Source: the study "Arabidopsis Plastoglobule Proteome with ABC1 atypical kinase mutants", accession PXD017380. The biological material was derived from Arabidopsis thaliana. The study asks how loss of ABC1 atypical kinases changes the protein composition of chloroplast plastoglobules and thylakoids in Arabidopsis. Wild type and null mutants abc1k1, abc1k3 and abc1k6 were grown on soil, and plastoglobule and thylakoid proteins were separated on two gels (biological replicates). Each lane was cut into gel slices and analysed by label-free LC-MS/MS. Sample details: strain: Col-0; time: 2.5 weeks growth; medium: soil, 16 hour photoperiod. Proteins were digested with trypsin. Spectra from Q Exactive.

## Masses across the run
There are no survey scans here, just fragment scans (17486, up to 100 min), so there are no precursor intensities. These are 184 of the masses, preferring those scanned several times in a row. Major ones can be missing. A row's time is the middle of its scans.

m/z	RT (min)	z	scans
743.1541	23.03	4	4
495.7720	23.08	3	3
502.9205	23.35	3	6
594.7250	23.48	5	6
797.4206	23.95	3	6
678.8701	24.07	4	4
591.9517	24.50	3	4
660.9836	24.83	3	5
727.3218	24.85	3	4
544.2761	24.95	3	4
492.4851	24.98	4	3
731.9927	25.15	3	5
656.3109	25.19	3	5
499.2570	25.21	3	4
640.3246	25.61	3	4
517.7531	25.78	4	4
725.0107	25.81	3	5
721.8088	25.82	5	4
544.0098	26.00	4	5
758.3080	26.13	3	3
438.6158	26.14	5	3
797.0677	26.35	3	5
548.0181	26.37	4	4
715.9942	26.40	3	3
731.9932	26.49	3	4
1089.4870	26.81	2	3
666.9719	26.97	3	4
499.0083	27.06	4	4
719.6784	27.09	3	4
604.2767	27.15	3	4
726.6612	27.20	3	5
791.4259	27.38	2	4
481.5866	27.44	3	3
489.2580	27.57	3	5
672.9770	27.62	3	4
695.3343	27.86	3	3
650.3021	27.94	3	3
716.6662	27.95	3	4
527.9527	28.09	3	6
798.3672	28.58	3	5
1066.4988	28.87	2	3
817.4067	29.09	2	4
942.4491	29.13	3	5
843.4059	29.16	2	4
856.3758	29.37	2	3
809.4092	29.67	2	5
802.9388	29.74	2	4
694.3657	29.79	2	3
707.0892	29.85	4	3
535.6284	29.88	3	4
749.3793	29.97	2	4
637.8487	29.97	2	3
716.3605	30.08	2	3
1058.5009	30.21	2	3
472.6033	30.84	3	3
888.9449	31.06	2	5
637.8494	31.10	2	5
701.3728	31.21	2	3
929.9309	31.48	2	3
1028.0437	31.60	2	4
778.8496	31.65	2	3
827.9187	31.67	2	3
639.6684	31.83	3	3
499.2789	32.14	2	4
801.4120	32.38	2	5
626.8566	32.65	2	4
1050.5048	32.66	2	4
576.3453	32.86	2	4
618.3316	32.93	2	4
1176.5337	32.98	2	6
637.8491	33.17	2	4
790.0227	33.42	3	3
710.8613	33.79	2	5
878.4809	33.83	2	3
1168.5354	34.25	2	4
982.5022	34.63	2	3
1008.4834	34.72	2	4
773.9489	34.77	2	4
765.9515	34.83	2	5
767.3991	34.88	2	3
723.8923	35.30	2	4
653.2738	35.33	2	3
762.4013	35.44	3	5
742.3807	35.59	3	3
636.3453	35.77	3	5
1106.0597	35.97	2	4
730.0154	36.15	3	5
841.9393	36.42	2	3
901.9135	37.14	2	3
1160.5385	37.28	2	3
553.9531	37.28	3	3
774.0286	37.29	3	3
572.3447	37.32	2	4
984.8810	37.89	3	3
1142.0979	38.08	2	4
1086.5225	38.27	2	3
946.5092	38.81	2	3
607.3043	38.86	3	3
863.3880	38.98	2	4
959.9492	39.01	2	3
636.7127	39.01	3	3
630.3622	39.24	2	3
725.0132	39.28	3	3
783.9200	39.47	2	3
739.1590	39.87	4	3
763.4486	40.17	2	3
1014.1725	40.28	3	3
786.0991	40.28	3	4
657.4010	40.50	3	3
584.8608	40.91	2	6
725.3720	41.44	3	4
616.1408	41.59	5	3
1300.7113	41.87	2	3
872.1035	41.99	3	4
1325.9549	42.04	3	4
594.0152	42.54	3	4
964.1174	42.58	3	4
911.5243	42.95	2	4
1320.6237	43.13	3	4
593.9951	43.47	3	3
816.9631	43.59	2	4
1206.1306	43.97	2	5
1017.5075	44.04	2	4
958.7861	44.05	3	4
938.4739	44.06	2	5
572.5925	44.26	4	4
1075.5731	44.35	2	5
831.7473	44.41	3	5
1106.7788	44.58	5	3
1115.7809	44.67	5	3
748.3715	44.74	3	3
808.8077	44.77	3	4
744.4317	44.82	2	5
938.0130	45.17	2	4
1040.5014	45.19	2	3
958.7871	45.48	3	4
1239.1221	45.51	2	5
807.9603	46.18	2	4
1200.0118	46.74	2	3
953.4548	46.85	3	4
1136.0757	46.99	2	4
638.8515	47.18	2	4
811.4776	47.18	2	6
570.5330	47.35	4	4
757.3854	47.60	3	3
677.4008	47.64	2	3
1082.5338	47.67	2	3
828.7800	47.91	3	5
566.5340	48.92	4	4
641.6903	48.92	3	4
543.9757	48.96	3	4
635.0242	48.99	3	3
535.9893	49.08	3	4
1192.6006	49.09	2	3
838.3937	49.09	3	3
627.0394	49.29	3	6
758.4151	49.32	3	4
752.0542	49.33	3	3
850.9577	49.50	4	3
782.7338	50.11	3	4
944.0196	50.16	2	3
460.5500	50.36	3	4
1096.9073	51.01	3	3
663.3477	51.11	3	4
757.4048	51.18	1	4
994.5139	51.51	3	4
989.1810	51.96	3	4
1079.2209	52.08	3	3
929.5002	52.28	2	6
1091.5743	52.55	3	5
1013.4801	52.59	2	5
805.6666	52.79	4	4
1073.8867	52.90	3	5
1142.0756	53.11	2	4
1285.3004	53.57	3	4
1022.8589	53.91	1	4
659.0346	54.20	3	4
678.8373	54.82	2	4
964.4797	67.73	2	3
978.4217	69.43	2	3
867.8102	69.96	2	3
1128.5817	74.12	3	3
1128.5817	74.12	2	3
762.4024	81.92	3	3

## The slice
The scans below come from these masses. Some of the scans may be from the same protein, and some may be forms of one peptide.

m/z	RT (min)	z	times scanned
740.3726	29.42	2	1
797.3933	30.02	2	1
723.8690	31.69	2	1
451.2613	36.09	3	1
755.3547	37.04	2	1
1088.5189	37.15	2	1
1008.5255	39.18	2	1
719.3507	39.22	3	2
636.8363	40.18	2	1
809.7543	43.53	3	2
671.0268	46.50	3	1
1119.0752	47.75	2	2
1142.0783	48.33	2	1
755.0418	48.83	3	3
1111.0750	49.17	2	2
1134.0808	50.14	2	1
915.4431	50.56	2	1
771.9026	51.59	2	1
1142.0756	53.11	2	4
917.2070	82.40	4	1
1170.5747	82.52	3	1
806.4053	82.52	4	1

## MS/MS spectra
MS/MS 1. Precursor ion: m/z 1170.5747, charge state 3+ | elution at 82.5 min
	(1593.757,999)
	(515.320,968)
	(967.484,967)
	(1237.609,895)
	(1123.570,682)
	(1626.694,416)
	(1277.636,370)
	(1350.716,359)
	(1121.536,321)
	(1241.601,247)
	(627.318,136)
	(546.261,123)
Interpreted peaks: 515.320 is y5, 967.484 is y9, 1121.536 is b10, 1123.570 is y11, 1237.609 is y12, 1277.636 is b12, 1350.716 is y13, 1593.757 is y16
Assignment: AESKYSVEQVGVTVEFYGGELNGVSYSDPATVK - good

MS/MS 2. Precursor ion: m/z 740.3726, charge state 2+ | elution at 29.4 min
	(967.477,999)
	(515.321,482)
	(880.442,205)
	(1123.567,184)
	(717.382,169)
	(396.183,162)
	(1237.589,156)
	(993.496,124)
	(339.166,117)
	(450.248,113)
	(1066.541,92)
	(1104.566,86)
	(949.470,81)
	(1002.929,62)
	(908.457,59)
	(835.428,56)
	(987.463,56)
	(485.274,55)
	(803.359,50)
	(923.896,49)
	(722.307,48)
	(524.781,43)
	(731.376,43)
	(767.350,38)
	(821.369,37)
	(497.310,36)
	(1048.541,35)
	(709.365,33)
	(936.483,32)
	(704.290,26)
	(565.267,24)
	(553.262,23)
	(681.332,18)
Compared with scan 1, the neutral mass is about 2029.97 Da lighter. Shared peaks include that scan's y5, y9 and y11.
Interpreted peaks: 339.166 is b3-H2O, 396.183 is b4-H2O, 497.310 is y5-H2O, 515.321 is y5, 717.382 is y7, 731.376 is parent-H2O++, 880.442 is y8, 949.470 is y9-H2O, 967.477 is y9, 1048.541 is y10-H2O, 1066.541 is y10, 1123.567 is y11
Assignment: ELNGVSYSDPATVK - firm

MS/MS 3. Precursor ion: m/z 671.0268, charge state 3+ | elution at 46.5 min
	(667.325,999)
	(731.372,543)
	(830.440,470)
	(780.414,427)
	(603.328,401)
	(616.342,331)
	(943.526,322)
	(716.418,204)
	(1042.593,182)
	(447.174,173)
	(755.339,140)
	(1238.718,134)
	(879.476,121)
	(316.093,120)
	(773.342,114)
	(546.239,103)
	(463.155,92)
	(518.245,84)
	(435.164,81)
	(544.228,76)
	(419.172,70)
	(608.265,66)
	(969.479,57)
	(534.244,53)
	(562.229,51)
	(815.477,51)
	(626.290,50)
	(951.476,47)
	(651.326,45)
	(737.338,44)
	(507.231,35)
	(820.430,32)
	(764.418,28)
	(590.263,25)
Interpreted peaks: 507.231 is b4-H2O, 616.342 is y6, 626.290 is b5, 731.372 is y7, 755.339 is b6-H2O, 830.440 is y8, 943.526 is y9, 951.476 is b8-H2O, 969.479 is b8, 1042.593 is y10, 1238.718 is y12
Assignment: TFFETFPVVLVDGDGIVR - good

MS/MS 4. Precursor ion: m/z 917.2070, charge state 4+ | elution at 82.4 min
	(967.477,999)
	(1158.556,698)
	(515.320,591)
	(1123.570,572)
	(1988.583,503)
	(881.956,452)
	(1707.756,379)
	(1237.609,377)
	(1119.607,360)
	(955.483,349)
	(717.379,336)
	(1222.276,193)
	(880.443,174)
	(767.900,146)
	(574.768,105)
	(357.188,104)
Compared with scan 1, the neutral mass is about 156.10 Da heavier. The peaks in common include that scan's y5, y9, y11 and y12.
Interpreted peaks: 357.188 is b3, 515.320 is y5, 717.379 is y7, 767.900 is b14++, 880.443 is y8, 881.956 is b16++, 955.483 is b17++, 967.477 is y9, 1123.570 is y11, 1158.556 is b21++, 1237.609 is y12
Assignment: RAESKYSVEQVGVTVEFYGGELNGVSYSDPATVK - good

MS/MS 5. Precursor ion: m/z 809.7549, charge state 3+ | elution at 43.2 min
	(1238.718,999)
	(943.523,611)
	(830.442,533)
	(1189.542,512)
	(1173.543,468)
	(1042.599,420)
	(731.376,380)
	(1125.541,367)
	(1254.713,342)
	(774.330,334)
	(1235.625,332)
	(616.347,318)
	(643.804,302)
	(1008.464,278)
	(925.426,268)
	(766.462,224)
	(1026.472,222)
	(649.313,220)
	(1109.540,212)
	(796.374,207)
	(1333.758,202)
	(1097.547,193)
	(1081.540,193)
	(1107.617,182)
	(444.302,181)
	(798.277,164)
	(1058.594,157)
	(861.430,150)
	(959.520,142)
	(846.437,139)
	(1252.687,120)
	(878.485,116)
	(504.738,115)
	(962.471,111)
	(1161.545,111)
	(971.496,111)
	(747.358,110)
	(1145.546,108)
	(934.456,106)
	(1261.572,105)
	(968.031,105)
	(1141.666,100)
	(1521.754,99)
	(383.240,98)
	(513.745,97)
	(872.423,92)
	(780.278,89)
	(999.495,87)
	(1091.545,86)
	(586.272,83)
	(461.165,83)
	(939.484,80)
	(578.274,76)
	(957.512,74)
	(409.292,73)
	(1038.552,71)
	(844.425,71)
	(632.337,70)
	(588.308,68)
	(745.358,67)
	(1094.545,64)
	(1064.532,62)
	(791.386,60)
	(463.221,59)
Compared with scan 3, the neutral mass is about 416.18 Da heavier. Recurring here: that scan's y6, y7, y8, y9 and y10.
Interpreted peaks: 444.302 is y4, 463.221 is b7++, 504.738 is b8-H2O++, 513.745 is b8++, 578.274 is b9-H2O++, 616.347 is y6, 643.804 is b10++, 649.313 is b5, 731.376 is y7, 796.374 is b6, 830.442 is y8, 861.430 is b7-CH4SO, 925.426 is b7, 943.523 is y9, 1008.464 is b8-H2O, 1026.472 is b8, 1042.599 is y10, 1141.666 is y11, 1145.546 is a9, 1173.543 is b9, 1254.713 is y12
Assignment: RM(ox)PTFFETFP(ox)VVLVDGDGIVR - tentative; else RMP(ox)TFFETFP(ox)VVLVDGDGIVR - speculative

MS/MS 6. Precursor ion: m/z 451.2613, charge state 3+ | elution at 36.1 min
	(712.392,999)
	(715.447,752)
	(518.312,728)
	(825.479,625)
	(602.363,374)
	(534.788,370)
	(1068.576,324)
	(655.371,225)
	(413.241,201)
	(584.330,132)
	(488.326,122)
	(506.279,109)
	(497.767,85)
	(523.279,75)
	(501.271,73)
Interpreted peaks: 413.241 is y7++, 497.767 is y8-NH3++, 506.279 is y8++, 518.312 is y4, 534.788 is y9++, 584.330 is y10++, 655.371 is y5, 712.392 is y6, 825.479 is y7, 1068.576 is y9
Assignment: IAVGWLGHPVFR - firm

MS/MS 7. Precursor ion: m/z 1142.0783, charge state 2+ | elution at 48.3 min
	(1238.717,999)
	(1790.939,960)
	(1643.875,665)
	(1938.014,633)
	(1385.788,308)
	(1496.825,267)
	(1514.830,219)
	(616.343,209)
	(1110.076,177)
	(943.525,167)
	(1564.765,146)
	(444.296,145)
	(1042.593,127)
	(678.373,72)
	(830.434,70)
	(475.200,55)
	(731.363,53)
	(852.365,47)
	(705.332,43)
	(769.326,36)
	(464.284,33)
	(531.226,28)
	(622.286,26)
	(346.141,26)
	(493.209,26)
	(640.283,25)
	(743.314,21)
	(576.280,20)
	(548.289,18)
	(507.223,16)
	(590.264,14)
Relative to scan 3, this peptide measures about 272.08 Da heavier. Shared peaks include that scan's y6, y7, y8, y9, y10 and y12.
Interpreted peaks: 346.141 is b3, 444.296 is y4, 475.200 is b4-H2O, 493.209 is b4, 576.280 is b5-CH4SO, 616.343 is y6, 622.286 is int(PTFFE), 640.283 is b5, 705.332 is b6-CH4SO, 731.363 is y7, 769.326 is b6, 830.434 is y8, 943.525 is y9, 1042.593 is y10, 1110.076 is parent-CH4SO++, 1238.717 is y12, 1385.788 is y13, 1496.825 is y14-H2O, 1514.830 is y14, 1643.875 is y15, 1790.939 is y16, 1938.014 is y17
Assignment: M(ox)PTFFET(fo)FPVVLVDGDGIVR - fair; else MP(ox)TFFET(fo)FPVVLVDGDGIVR - speculative

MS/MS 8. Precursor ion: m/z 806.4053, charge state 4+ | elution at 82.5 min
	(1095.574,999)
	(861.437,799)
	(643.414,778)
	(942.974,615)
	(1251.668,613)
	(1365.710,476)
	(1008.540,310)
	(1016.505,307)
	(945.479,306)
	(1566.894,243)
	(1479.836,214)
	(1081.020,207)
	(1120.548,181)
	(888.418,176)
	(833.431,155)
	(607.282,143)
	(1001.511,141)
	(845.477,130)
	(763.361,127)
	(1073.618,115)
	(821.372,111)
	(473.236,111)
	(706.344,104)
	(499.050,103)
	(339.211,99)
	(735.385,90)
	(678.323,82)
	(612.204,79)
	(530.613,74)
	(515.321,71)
Interpreted peaks: 607.282 is b5, 643.414 is y6, 706.344 is b6, 763.361 is b7, 845.477 is y8, 861.437 is y17++, 942.974 is y18++, 945.479 is b9-H2O, 1008.540 is y9, 1016.505 is y19++, 1081.020 is y20++, 1095.574 is y10, 1251.668 is y12, 1365.710 is y13
Assignment: YSVEQVGVTVEFYGGELNGVSYSDPATVKK - good

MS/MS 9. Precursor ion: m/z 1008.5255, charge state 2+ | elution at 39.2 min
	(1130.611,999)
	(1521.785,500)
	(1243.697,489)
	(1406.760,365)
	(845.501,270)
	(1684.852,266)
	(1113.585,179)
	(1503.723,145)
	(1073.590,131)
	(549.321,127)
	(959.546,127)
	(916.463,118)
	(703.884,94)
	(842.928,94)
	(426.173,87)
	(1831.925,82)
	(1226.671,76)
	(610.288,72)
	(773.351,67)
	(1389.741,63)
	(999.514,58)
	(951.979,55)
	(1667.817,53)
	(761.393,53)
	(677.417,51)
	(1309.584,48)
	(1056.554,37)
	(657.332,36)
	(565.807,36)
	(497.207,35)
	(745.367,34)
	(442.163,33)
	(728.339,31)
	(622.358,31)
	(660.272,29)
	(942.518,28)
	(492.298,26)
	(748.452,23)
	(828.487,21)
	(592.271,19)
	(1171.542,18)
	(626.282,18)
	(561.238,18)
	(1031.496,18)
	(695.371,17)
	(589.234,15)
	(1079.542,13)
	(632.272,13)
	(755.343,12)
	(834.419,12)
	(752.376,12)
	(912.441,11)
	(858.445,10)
Interpreted peaks: 442.163 is int(YDY), 492.298 is y4, 497.207 is int(AFYD), 549.321 is y5, 565.807 is y11++, 589.234 is int(FYDY), 592.271 is b5-H2O, 610.288 is b5, 622.358 is y12++, 677.417 is y6, 695.371 is y13-NH3++, 703.884 is y13++, 748.452 is y7, 755.343 is b6-H2O, 761.393 is y14++, 773.351 is b6, 828.487 is y8-NH3, 834.419 is y15-NH3++, 842.928 is y15++, 845.501 is y8, 916.463 is y16++, 942.518 is y9-NH3, 951.979 is y17++, 959.546 is y9, 999.514 is parent-H2O++, 1056.554 is y10-NH3, 1073.590 is y10, 1113.585 is y11-NH3, 1130.611 is y11, 1171.542 is b10, 1226.671 is y12-NH3, 1243.697 is y12, 1389.741 is y13-NH3, 1406.760 is y13, 1521.785 is y14, 1667.817 is y15-NH3, 1684.852 is y15, 1831.925 is y16
Assignment: LAFYDYIGNNPAKGGLFR - firm

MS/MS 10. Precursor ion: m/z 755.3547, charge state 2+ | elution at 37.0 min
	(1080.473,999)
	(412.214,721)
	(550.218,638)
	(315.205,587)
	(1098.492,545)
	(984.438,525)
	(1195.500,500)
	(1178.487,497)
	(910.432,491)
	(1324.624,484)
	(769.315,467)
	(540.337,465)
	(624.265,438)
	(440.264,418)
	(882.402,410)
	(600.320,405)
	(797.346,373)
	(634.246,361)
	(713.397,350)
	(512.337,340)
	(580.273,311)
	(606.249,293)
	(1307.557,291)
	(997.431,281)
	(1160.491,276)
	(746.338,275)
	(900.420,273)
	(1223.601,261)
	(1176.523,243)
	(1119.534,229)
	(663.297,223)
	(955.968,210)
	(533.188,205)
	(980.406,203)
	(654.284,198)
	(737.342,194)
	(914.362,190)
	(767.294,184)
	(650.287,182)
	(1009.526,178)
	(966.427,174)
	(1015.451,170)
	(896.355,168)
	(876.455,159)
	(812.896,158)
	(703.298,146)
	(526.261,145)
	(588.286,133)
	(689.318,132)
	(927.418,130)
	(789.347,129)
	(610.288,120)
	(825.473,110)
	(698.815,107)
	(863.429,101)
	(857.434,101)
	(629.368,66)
Relative to scan 9, the neutral mass is about 506.34 Da lighter. Moved by the same mass, divided by the ion's charge: scan 9's y14 to 1015.451 (y9 here), y15 to 1178.487 (y10 here), y16++ to 663.297 (y11++ here), y17++ to 698.815 (y12++ here).
Interpreted peaks: 315.205 is y3, 412.214 is y4-NH3, 526.261 is y5-NH3, 600.320 is y6, 634.246 is b5, 654.284 is y11-H2O++, 663.297 is y11++, 698.815 is y12++, 713.397 is y7, 746.338 is parent-H2O++, 876.455 is y8, 997.431 is y9-H2O, 1015.451 is y9, 1160.491 is y10-H2O, 1178.487 is y10, 1195.500 is b10, 1307.557 is y11-H2O
Assignment: LAFYDYIGNNPAK + an aluminium ion in place of three protons (+23.958 Da) (site open) - good

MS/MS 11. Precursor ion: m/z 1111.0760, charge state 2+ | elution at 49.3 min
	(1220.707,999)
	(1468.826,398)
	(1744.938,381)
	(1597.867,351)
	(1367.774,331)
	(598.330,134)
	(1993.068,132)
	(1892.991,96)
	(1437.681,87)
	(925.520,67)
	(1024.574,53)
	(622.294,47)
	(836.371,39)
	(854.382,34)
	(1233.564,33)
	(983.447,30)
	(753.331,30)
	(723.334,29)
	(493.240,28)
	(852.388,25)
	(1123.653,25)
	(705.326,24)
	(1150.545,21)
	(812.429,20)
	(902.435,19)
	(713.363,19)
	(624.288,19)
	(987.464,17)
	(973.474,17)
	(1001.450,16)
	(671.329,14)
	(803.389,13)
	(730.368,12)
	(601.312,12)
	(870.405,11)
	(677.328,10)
Interpreted peaks: 598.330 is y6, 622.294 is int(PTFFE), 624.288 is b5, 713.363 is y7, 723.334 is int(PTFFET), 753.331 is b6, 812.429 is y8, 836.371 is b7-H2O, 854.382 is b7, 925.520 is y9, 983.447 is b8-H2O, 1001.450 is b8, 1024.574 is y10, 1123.653 is y11, 1220.707 is y12, 1367.774 is y13, 1468.826 is y14, 1597.867 is y15, 1744.938 is y16, 1993.068 is y18
Assignment: MPTFFETFPVVLVDGD(-h2o)GIVR - fair

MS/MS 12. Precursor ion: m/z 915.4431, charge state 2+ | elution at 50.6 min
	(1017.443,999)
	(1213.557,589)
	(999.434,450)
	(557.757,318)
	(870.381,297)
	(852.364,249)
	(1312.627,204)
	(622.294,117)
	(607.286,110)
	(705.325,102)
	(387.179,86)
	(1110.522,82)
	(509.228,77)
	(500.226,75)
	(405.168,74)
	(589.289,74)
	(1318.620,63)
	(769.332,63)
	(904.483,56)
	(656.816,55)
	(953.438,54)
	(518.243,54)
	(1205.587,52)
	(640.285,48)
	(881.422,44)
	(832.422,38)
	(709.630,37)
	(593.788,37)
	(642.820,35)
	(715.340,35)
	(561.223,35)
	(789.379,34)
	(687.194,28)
Interpreted peaks: 405.168 is y4, 500.226 is y5-H2O, 518.243 is y5, 622.294 is int(PTFFE), 640.285 is b5, 705.325 is b6-CH4SO, 769.332 is b6, 852.364 is b7-H2O, 870.381 is b7, 999.434 is b8-H2O, 1017.443 is b8, 1213.557 is b10, 1312.627 is b11
Assignment: M(ox)PTFFETFPVVLVDGD - good

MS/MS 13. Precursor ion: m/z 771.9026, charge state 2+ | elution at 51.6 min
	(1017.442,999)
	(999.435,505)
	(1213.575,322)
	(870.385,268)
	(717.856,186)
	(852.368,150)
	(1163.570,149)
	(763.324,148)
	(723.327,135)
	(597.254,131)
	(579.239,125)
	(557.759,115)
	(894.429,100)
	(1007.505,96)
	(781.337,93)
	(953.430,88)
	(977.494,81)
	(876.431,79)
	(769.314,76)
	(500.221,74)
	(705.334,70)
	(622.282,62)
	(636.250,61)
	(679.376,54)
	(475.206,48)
Compared with scan 12, this peptide measures about 287.08 Da lighter. Shared peaks include scan 12's b6, b7, b8 and b10.
Interpreted peaks: 475.206 is b4-H2O, 622.282 is b5-H2O, 769.314 is b6, 852.368 is b7-H2O, 870.385 is b7, 999.435 is b8-H2O, 1017.442 is b8, 1213.575 is b10
Assignment: M(ox)PTFFETFPVVLV - tentative

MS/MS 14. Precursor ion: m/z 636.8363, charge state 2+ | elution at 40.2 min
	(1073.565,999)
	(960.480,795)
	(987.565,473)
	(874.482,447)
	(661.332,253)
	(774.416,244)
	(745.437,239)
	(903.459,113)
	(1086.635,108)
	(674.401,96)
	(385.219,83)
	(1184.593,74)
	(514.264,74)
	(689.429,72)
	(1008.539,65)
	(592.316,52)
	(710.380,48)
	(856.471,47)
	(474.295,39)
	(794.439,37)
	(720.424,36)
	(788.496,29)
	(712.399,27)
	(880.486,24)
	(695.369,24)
Interpreted peaks: 385.219 is y3, 514.264 is y4, 592.316 is y10-H2O++, 661.332 is y5, 774.416 is y6, 903.459 is y7, 960.480 is y8, 1073.565 is y9, 1184.593 is y10-NH3
Assignment: AQLGEIFELD(-h2o)R - good

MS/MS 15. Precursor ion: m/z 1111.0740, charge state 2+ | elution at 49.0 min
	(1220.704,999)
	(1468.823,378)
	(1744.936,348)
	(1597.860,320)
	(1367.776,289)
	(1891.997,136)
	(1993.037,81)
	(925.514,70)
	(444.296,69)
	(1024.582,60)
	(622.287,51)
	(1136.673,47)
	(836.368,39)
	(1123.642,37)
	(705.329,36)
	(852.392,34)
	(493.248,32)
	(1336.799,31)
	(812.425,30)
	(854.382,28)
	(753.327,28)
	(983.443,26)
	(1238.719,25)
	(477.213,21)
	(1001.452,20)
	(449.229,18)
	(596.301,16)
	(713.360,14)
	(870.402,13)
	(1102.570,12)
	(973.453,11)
Interpreted peaks: 444.296 is y4, 477.213 is b4, 493.248 is int(PTFF), 622.287 is int(PTFFE), 713.360 is y7, 753.327 is b6, 812.425 is y8, 836.368 is b7-H2O, 854.382 is b7, 925.514 is y9, 973.453 is a8, 983.443 is b8-H2O, 1001.452 is b8, 1024.582 is y10, 1102.570 is parent-NH3++, 1123.642 is y11, 1220.704 is y12, 1367.776 is y13, 1468.823 is y14, 1597.860 is y15, 1744.936 is y16, 1891.997 is y17, 1993.037 is y18
Assignment: MPTFFETFPVVLVD(-h2o)GDGIVR - tentative; else MPTFFETFPVVLVDGD(-h2o)GIVR - tentative

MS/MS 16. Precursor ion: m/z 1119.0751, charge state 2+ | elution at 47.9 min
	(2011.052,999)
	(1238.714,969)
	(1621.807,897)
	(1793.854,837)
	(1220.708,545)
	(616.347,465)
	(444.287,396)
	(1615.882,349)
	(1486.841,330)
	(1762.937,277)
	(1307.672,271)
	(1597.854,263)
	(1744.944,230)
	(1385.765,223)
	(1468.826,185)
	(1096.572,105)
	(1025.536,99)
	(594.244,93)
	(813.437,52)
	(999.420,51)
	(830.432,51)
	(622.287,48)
Interpreted peaks: 444.287 is y4, 616.347 is y6, 830.432 is y8, 999.420 is b8, 1220.708 is y12-H2O, 1238.714 is y12, 1385.765 is y13, 1468.826 is y14-H2O, 1486.841 is y14, 1597.854 is y15-H2O, 1615.882 is y15, 1621.807 is b14, 1744.944 is y16-H2O, 1762.937 is y16, 1793.854 is b16
Assignment: M(ox)PT(-h2o)FFETFPVVLVDGDGIVR - speculative; else M(ox)PTFFE(-h2o)TFPVVLVDGDGIVR - speculative

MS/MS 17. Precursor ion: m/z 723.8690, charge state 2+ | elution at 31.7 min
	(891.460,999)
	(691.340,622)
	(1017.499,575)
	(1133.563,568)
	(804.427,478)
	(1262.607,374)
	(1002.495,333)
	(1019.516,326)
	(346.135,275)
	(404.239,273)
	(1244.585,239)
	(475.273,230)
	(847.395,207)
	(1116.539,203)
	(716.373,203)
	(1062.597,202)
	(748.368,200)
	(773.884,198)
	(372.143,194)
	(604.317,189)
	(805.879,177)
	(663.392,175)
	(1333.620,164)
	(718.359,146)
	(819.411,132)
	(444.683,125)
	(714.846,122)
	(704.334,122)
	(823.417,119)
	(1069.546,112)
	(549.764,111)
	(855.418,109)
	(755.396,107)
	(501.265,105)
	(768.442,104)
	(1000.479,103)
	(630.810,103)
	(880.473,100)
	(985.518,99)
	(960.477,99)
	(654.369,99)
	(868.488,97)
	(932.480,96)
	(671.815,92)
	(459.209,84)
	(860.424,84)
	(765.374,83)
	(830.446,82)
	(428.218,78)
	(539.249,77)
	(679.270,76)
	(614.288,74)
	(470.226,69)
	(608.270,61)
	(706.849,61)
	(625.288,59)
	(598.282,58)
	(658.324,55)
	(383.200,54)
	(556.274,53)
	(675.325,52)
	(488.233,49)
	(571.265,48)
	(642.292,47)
Interpreted peaks: 428.218 is b4, 475.273 is y4, 501.265 is y9-H2O++, 539.249 is b5-NH3, 556.274 is b5, 604.317 is y5, 625.288 is b6-H2O, 658.324 is y12-H2O++, 691.340 is y6, 804.427 is y7, 891.460 is y8, 1002.495 is y9-NH3, 1019.516 is y9, 1116.539 is y10-NH3, 1133.563 is y10, 1244.585 is y11-H2O, 1262.607 is y11
Assignment: LAENQSLSEAWAK - firm

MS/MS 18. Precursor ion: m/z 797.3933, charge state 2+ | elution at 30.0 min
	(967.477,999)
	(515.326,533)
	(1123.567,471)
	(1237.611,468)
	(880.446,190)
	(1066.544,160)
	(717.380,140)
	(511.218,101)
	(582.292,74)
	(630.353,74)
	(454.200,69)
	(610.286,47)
Against scan 2, this peptide measures about 114.04 Da heavier. Shared peaks include scan 2's y5, y7, y8, y9, y10 and y11.
Interpreted peaks: 454.200 is b5-NH3, 511.218 is b6-NH3, 515.326 is y5, 610.286 is b7-NH3, 630.353 is y6, 717.380 is y7, 880.446 is y8, 967.477 is y9, 1066.544 is y10, 1123.567 is y11, 1237.611 is y12
Assignment: GGELNGVSYSDPATVK - firm

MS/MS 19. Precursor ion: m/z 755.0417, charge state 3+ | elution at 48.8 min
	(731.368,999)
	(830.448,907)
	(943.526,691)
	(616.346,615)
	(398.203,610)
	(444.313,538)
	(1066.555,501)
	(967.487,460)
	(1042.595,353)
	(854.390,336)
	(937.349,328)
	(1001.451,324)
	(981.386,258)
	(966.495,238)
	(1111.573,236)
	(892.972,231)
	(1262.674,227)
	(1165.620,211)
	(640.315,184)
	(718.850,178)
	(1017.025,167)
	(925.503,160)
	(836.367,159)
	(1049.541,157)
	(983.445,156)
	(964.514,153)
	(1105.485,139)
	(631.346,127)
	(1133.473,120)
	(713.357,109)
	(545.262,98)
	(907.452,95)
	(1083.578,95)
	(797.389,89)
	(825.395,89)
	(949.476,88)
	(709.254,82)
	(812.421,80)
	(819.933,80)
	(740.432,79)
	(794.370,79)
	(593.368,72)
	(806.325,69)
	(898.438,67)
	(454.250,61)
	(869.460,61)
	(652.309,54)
Interpreted peaks: -
Assignment: no peptide assigned

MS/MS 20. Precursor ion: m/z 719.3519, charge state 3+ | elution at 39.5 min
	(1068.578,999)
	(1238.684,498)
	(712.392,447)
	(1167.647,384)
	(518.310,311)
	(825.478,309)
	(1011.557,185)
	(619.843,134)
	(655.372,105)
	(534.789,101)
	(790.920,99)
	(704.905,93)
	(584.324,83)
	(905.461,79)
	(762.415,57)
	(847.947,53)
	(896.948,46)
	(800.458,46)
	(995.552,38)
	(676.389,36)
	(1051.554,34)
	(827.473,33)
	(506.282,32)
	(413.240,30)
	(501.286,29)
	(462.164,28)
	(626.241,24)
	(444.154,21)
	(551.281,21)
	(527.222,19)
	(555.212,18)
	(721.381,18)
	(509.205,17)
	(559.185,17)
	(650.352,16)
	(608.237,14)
Compared with scan 6, the neutral mass is about 804.27 Da heavier. Recurring here: scan 6's y5, y6, y7, y7++, y8++, y9, y9++ and y10++.
Interpreted peaks: 413.240 is y7++, 444.154 is b5-H2O, 462.164 is b5, 501.286 is y4-NH3, 506.282 is y8++, 518.310 is y4, 534.789 is y9++, 559.185 is b6-NH3, 584.324 is y10++, 619.843 is y11++, 655.372 is y5, 676.389 is y12++, 704.905 is y13++, 712.392 is y6, 762.415 is y14++, 790.920 is y15++, 825.478 is y7, 847.947 is y16++, 896.948 is y17-NH3++, 905.461 is y17++, 1011.557 is y8, 1051.554 is y9-NH3, 1068.578 is y9, 1167.647 is y10, 1238.684 is y11
Assignment: AGSMDNGDGIAVGWLGHPVFR - firm

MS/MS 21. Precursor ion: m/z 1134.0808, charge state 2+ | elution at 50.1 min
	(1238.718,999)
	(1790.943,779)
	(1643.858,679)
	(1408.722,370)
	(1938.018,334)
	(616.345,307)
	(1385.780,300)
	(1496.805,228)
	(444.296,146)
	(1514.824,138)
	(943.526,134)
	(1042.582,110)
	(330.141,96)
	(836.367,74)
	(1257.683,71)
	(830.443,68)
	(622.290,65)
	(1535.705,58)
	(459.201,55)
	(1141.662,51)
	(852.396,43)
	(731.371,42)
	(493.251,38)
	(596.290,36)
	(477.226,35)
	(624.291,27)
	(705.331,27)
Compared with scan 3, the neutral mass is about 256.09 Da heavier. Shared peaks include scan 3's y6, y7, y8, y9, y10 and y12.
Interpreted peaks: 444.296 is y4, 459.201 is b4-H2O, 477.226 is b4, 493.251 is int(PTFF), 596.290 is a5, 616.345 is y6, 622.290 is int(PTFFE), 624.291 is b5, 731.371 is y7, 830.443 is y8, 943.526 is y9, 1042.582 is y10, 1141.662 is y11, 1238.718 is y12, 1385.780 is y13, 1496.805 is y14-H2O, 1514.824 is y14, 1643.858 is y15, 1790.943 is y16, 1938.018 is y17
Assignment: MPTFFET(fo)FPVVLVDGDGIVR - good

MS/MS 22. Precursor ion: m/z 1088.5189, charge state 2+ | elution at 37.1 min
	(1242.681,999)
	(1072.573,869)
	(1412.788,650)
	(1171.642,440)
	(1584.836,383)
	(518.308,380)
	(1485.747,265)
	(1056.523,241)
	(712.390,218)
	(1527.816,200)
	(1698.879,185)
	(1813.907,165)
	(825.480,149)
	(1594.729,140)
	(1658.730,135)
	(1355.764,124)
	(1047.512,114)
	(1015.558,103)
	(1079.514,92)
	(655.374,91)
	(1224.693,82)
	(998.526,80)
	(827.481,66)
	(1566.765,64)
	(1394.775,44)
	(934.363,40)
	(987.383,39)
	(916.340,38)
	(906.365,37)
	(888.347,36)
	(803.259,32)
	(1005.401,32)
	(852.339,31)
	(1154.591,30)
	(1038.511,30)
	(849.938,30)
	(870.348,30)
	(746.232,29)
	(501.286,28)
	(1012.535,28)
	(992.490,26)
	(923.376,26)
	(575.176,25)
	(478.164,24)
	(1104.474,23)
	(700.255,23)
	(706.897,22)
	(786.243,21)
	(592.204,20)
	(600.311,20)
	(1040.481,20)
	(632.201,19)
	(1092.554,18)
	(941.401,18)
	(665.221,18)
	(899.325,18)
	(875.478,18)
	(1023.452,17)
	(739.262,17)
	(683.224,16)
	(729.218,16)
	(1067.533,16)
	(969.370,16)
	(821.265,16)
Compared with scan 20, the neutral mass is about 19.99 Da heavier. The peaks in common include that scan's y4, y5, y6 and y7.
Interpreted peaks: 478.164 is b5, 501.286 is y4-NH3, 518.308 is y4, 575.176 is b6-NH3, 592.204 is b6, 632.201 is b7-NH3, 655.374 is y5, 700.255 is b8-CH4SO, 706.897 is y13++, 712.390 is y6, 803.259 is b9-H2O, 825.480 is y7, 849.938 is y16++, 906.365 is a10, 934.363 is b10, 941.401 is b11-CH4SO, 987.383 is b11-H2O, 998.526 is y8-NH3, 1005.401 is b11, 1015.558 is y8, 1056.523 is parent-CH4SO++, 1072.573 is y9, 1079.514 is parent-H2O++, 1104.474 is b12, 1171.642 is y10, 1242.681 is y11, 1355.764 is y12, 1412.788 is y13, 1527.816 is y14, 1584.836 is y15, 1594.729 is b17-CH4SO, 1658.730 is b17, 1698.879 is y16, 1813.907 is y17
Assignment: AGSM(ox)DNGDGIAVGW(kyn)LGHPVFR - good

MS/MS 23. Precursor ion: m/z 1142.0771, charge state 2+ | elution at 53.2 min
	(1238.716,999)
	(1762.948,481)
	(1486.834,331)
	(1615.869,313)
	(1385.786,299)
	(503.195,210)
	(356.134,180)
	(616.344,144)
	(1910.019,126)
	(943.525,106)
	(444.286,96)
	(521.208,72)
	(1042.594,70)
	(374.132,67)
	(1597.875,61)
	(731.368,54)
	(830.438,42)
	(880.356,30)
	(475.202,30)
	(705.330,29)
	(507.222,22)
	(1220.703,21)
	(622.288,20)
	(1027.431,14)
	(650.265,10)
Relative to scan 21, this peptide measures about 15.99 Da heavier. Shared peaks include that scan's y6, y7, y8, y9, y10, y12 and y13.
Interpreted peaks: 503.195 is b4-H2O, 521.208 is b4, 616.344 is y6, 622.288 is int(PTFFE), 650.265 is b5-H2O, 731.368 is y7, 830.438 is y8, 880.356 is b7-H2O, 943.525 is y9, 1027.431 is b8-H2O, 1042.594 is y10, 1220.703 is y12-H2O, 1238.716 is y12, 1385.786 is y13, 1486.834 is y14, 1597.875 is y15-H2O, 1615.869 is y15, 1762.948 is y16, 1910.019 is y17
Assignment: (fo)-M(ox)PTFFETFPVVLVDGDGIVR - tentative; else (fo)-MP(ox)TFFETFPVVLVDGDGIVR - speculative; else M(ox)PT(fo)FFETFPVVLVDGDGIVR - speculative

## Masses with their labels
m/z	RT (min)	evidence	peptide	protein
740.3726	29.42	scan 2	ELNGVSYSDPATVK	psbB
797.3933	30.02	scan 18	GGELNGVSYSDPATVK	psbB
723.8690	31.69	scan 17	LAENQSLSEAWAK	psbB
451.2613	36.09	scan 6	IAVGWLGHPVFR	psbB
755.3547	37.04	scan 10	LAFYDYIGNNPAK and an aluminium ion in place of three protons (+23.958 Da), position not fixed by the fragments	psbB
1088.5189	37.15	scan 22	AGSM(ox)DNGDGIAVGW(kyn)LGHPVFR	psbB
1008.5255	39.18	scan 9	LAFYDYIGNNPAKGGLFR	psbB
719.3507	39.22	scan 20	AGSMDNGDGIAVGWLGHPVFR	psbB
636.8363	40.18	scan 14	AQLGEIFELD(-h2o)R	psbB
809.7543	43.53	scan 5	RM(ox)PTFFETFP(ox)VVLVDGDGIVR (uncertain)	psbB, if the peptide is right
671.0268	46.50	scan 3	TFFETFPVVLVDGDGIVR	psbB
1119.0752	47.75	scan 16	M(ox)PT(-h2o)FFETFPVVLVDGDGIVR (only a guess)	psbB, if the peptide is right
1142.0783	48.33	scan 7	M(ox)PTFFET(fo)FPVVLVDGDGIVR (site uncertain)	psbB
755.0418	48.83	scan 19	not assigned	-
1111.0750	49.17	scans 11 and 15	MPTFFETFPVVLVDGD(-h2o)GIVR (uncertain)	psbB, if the peptide is right
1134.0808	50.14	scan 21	MPTFFET(fo)FPVVLVDGDGIVR	psbB
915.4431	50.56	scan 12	M(ox)PTFFETFPVVLVDGD	psbB
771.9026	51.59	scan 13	M(ox)PTFFETFPVVLV (uncertain)	psbB, if the peptide is right
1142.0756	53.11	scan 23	(fo)-M(ox)PTFFETFPVVLVDGDGIVR (site uncertain)	psbB
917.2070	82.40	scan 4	RAESKYSVEQVGVTVEFYGGELNGVSYSDPATVK	psbB
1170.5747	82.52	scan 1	AESKYSVEQVGVTVEFYGGELNGVSYSDPATVK	psbB
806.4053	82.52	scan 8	YSVEQVGVTVEFYGGELNGVSYSDPATVKK	psbB

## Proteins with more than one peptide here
- Scans 1, 2, 3, 4, 6, 7, 8, 9, 10, 12, 14, 15, 17, 18, 20, 21, 22 and 23: 14 peptides of Photosystem II CP47 reaction center protein (psbB, P56777). These scans cover residues 292-304, 309-347, 359-378, 385-419 and 424-434 of its 508 residues. Scans 5, 11, 13 and 16 may belong here too.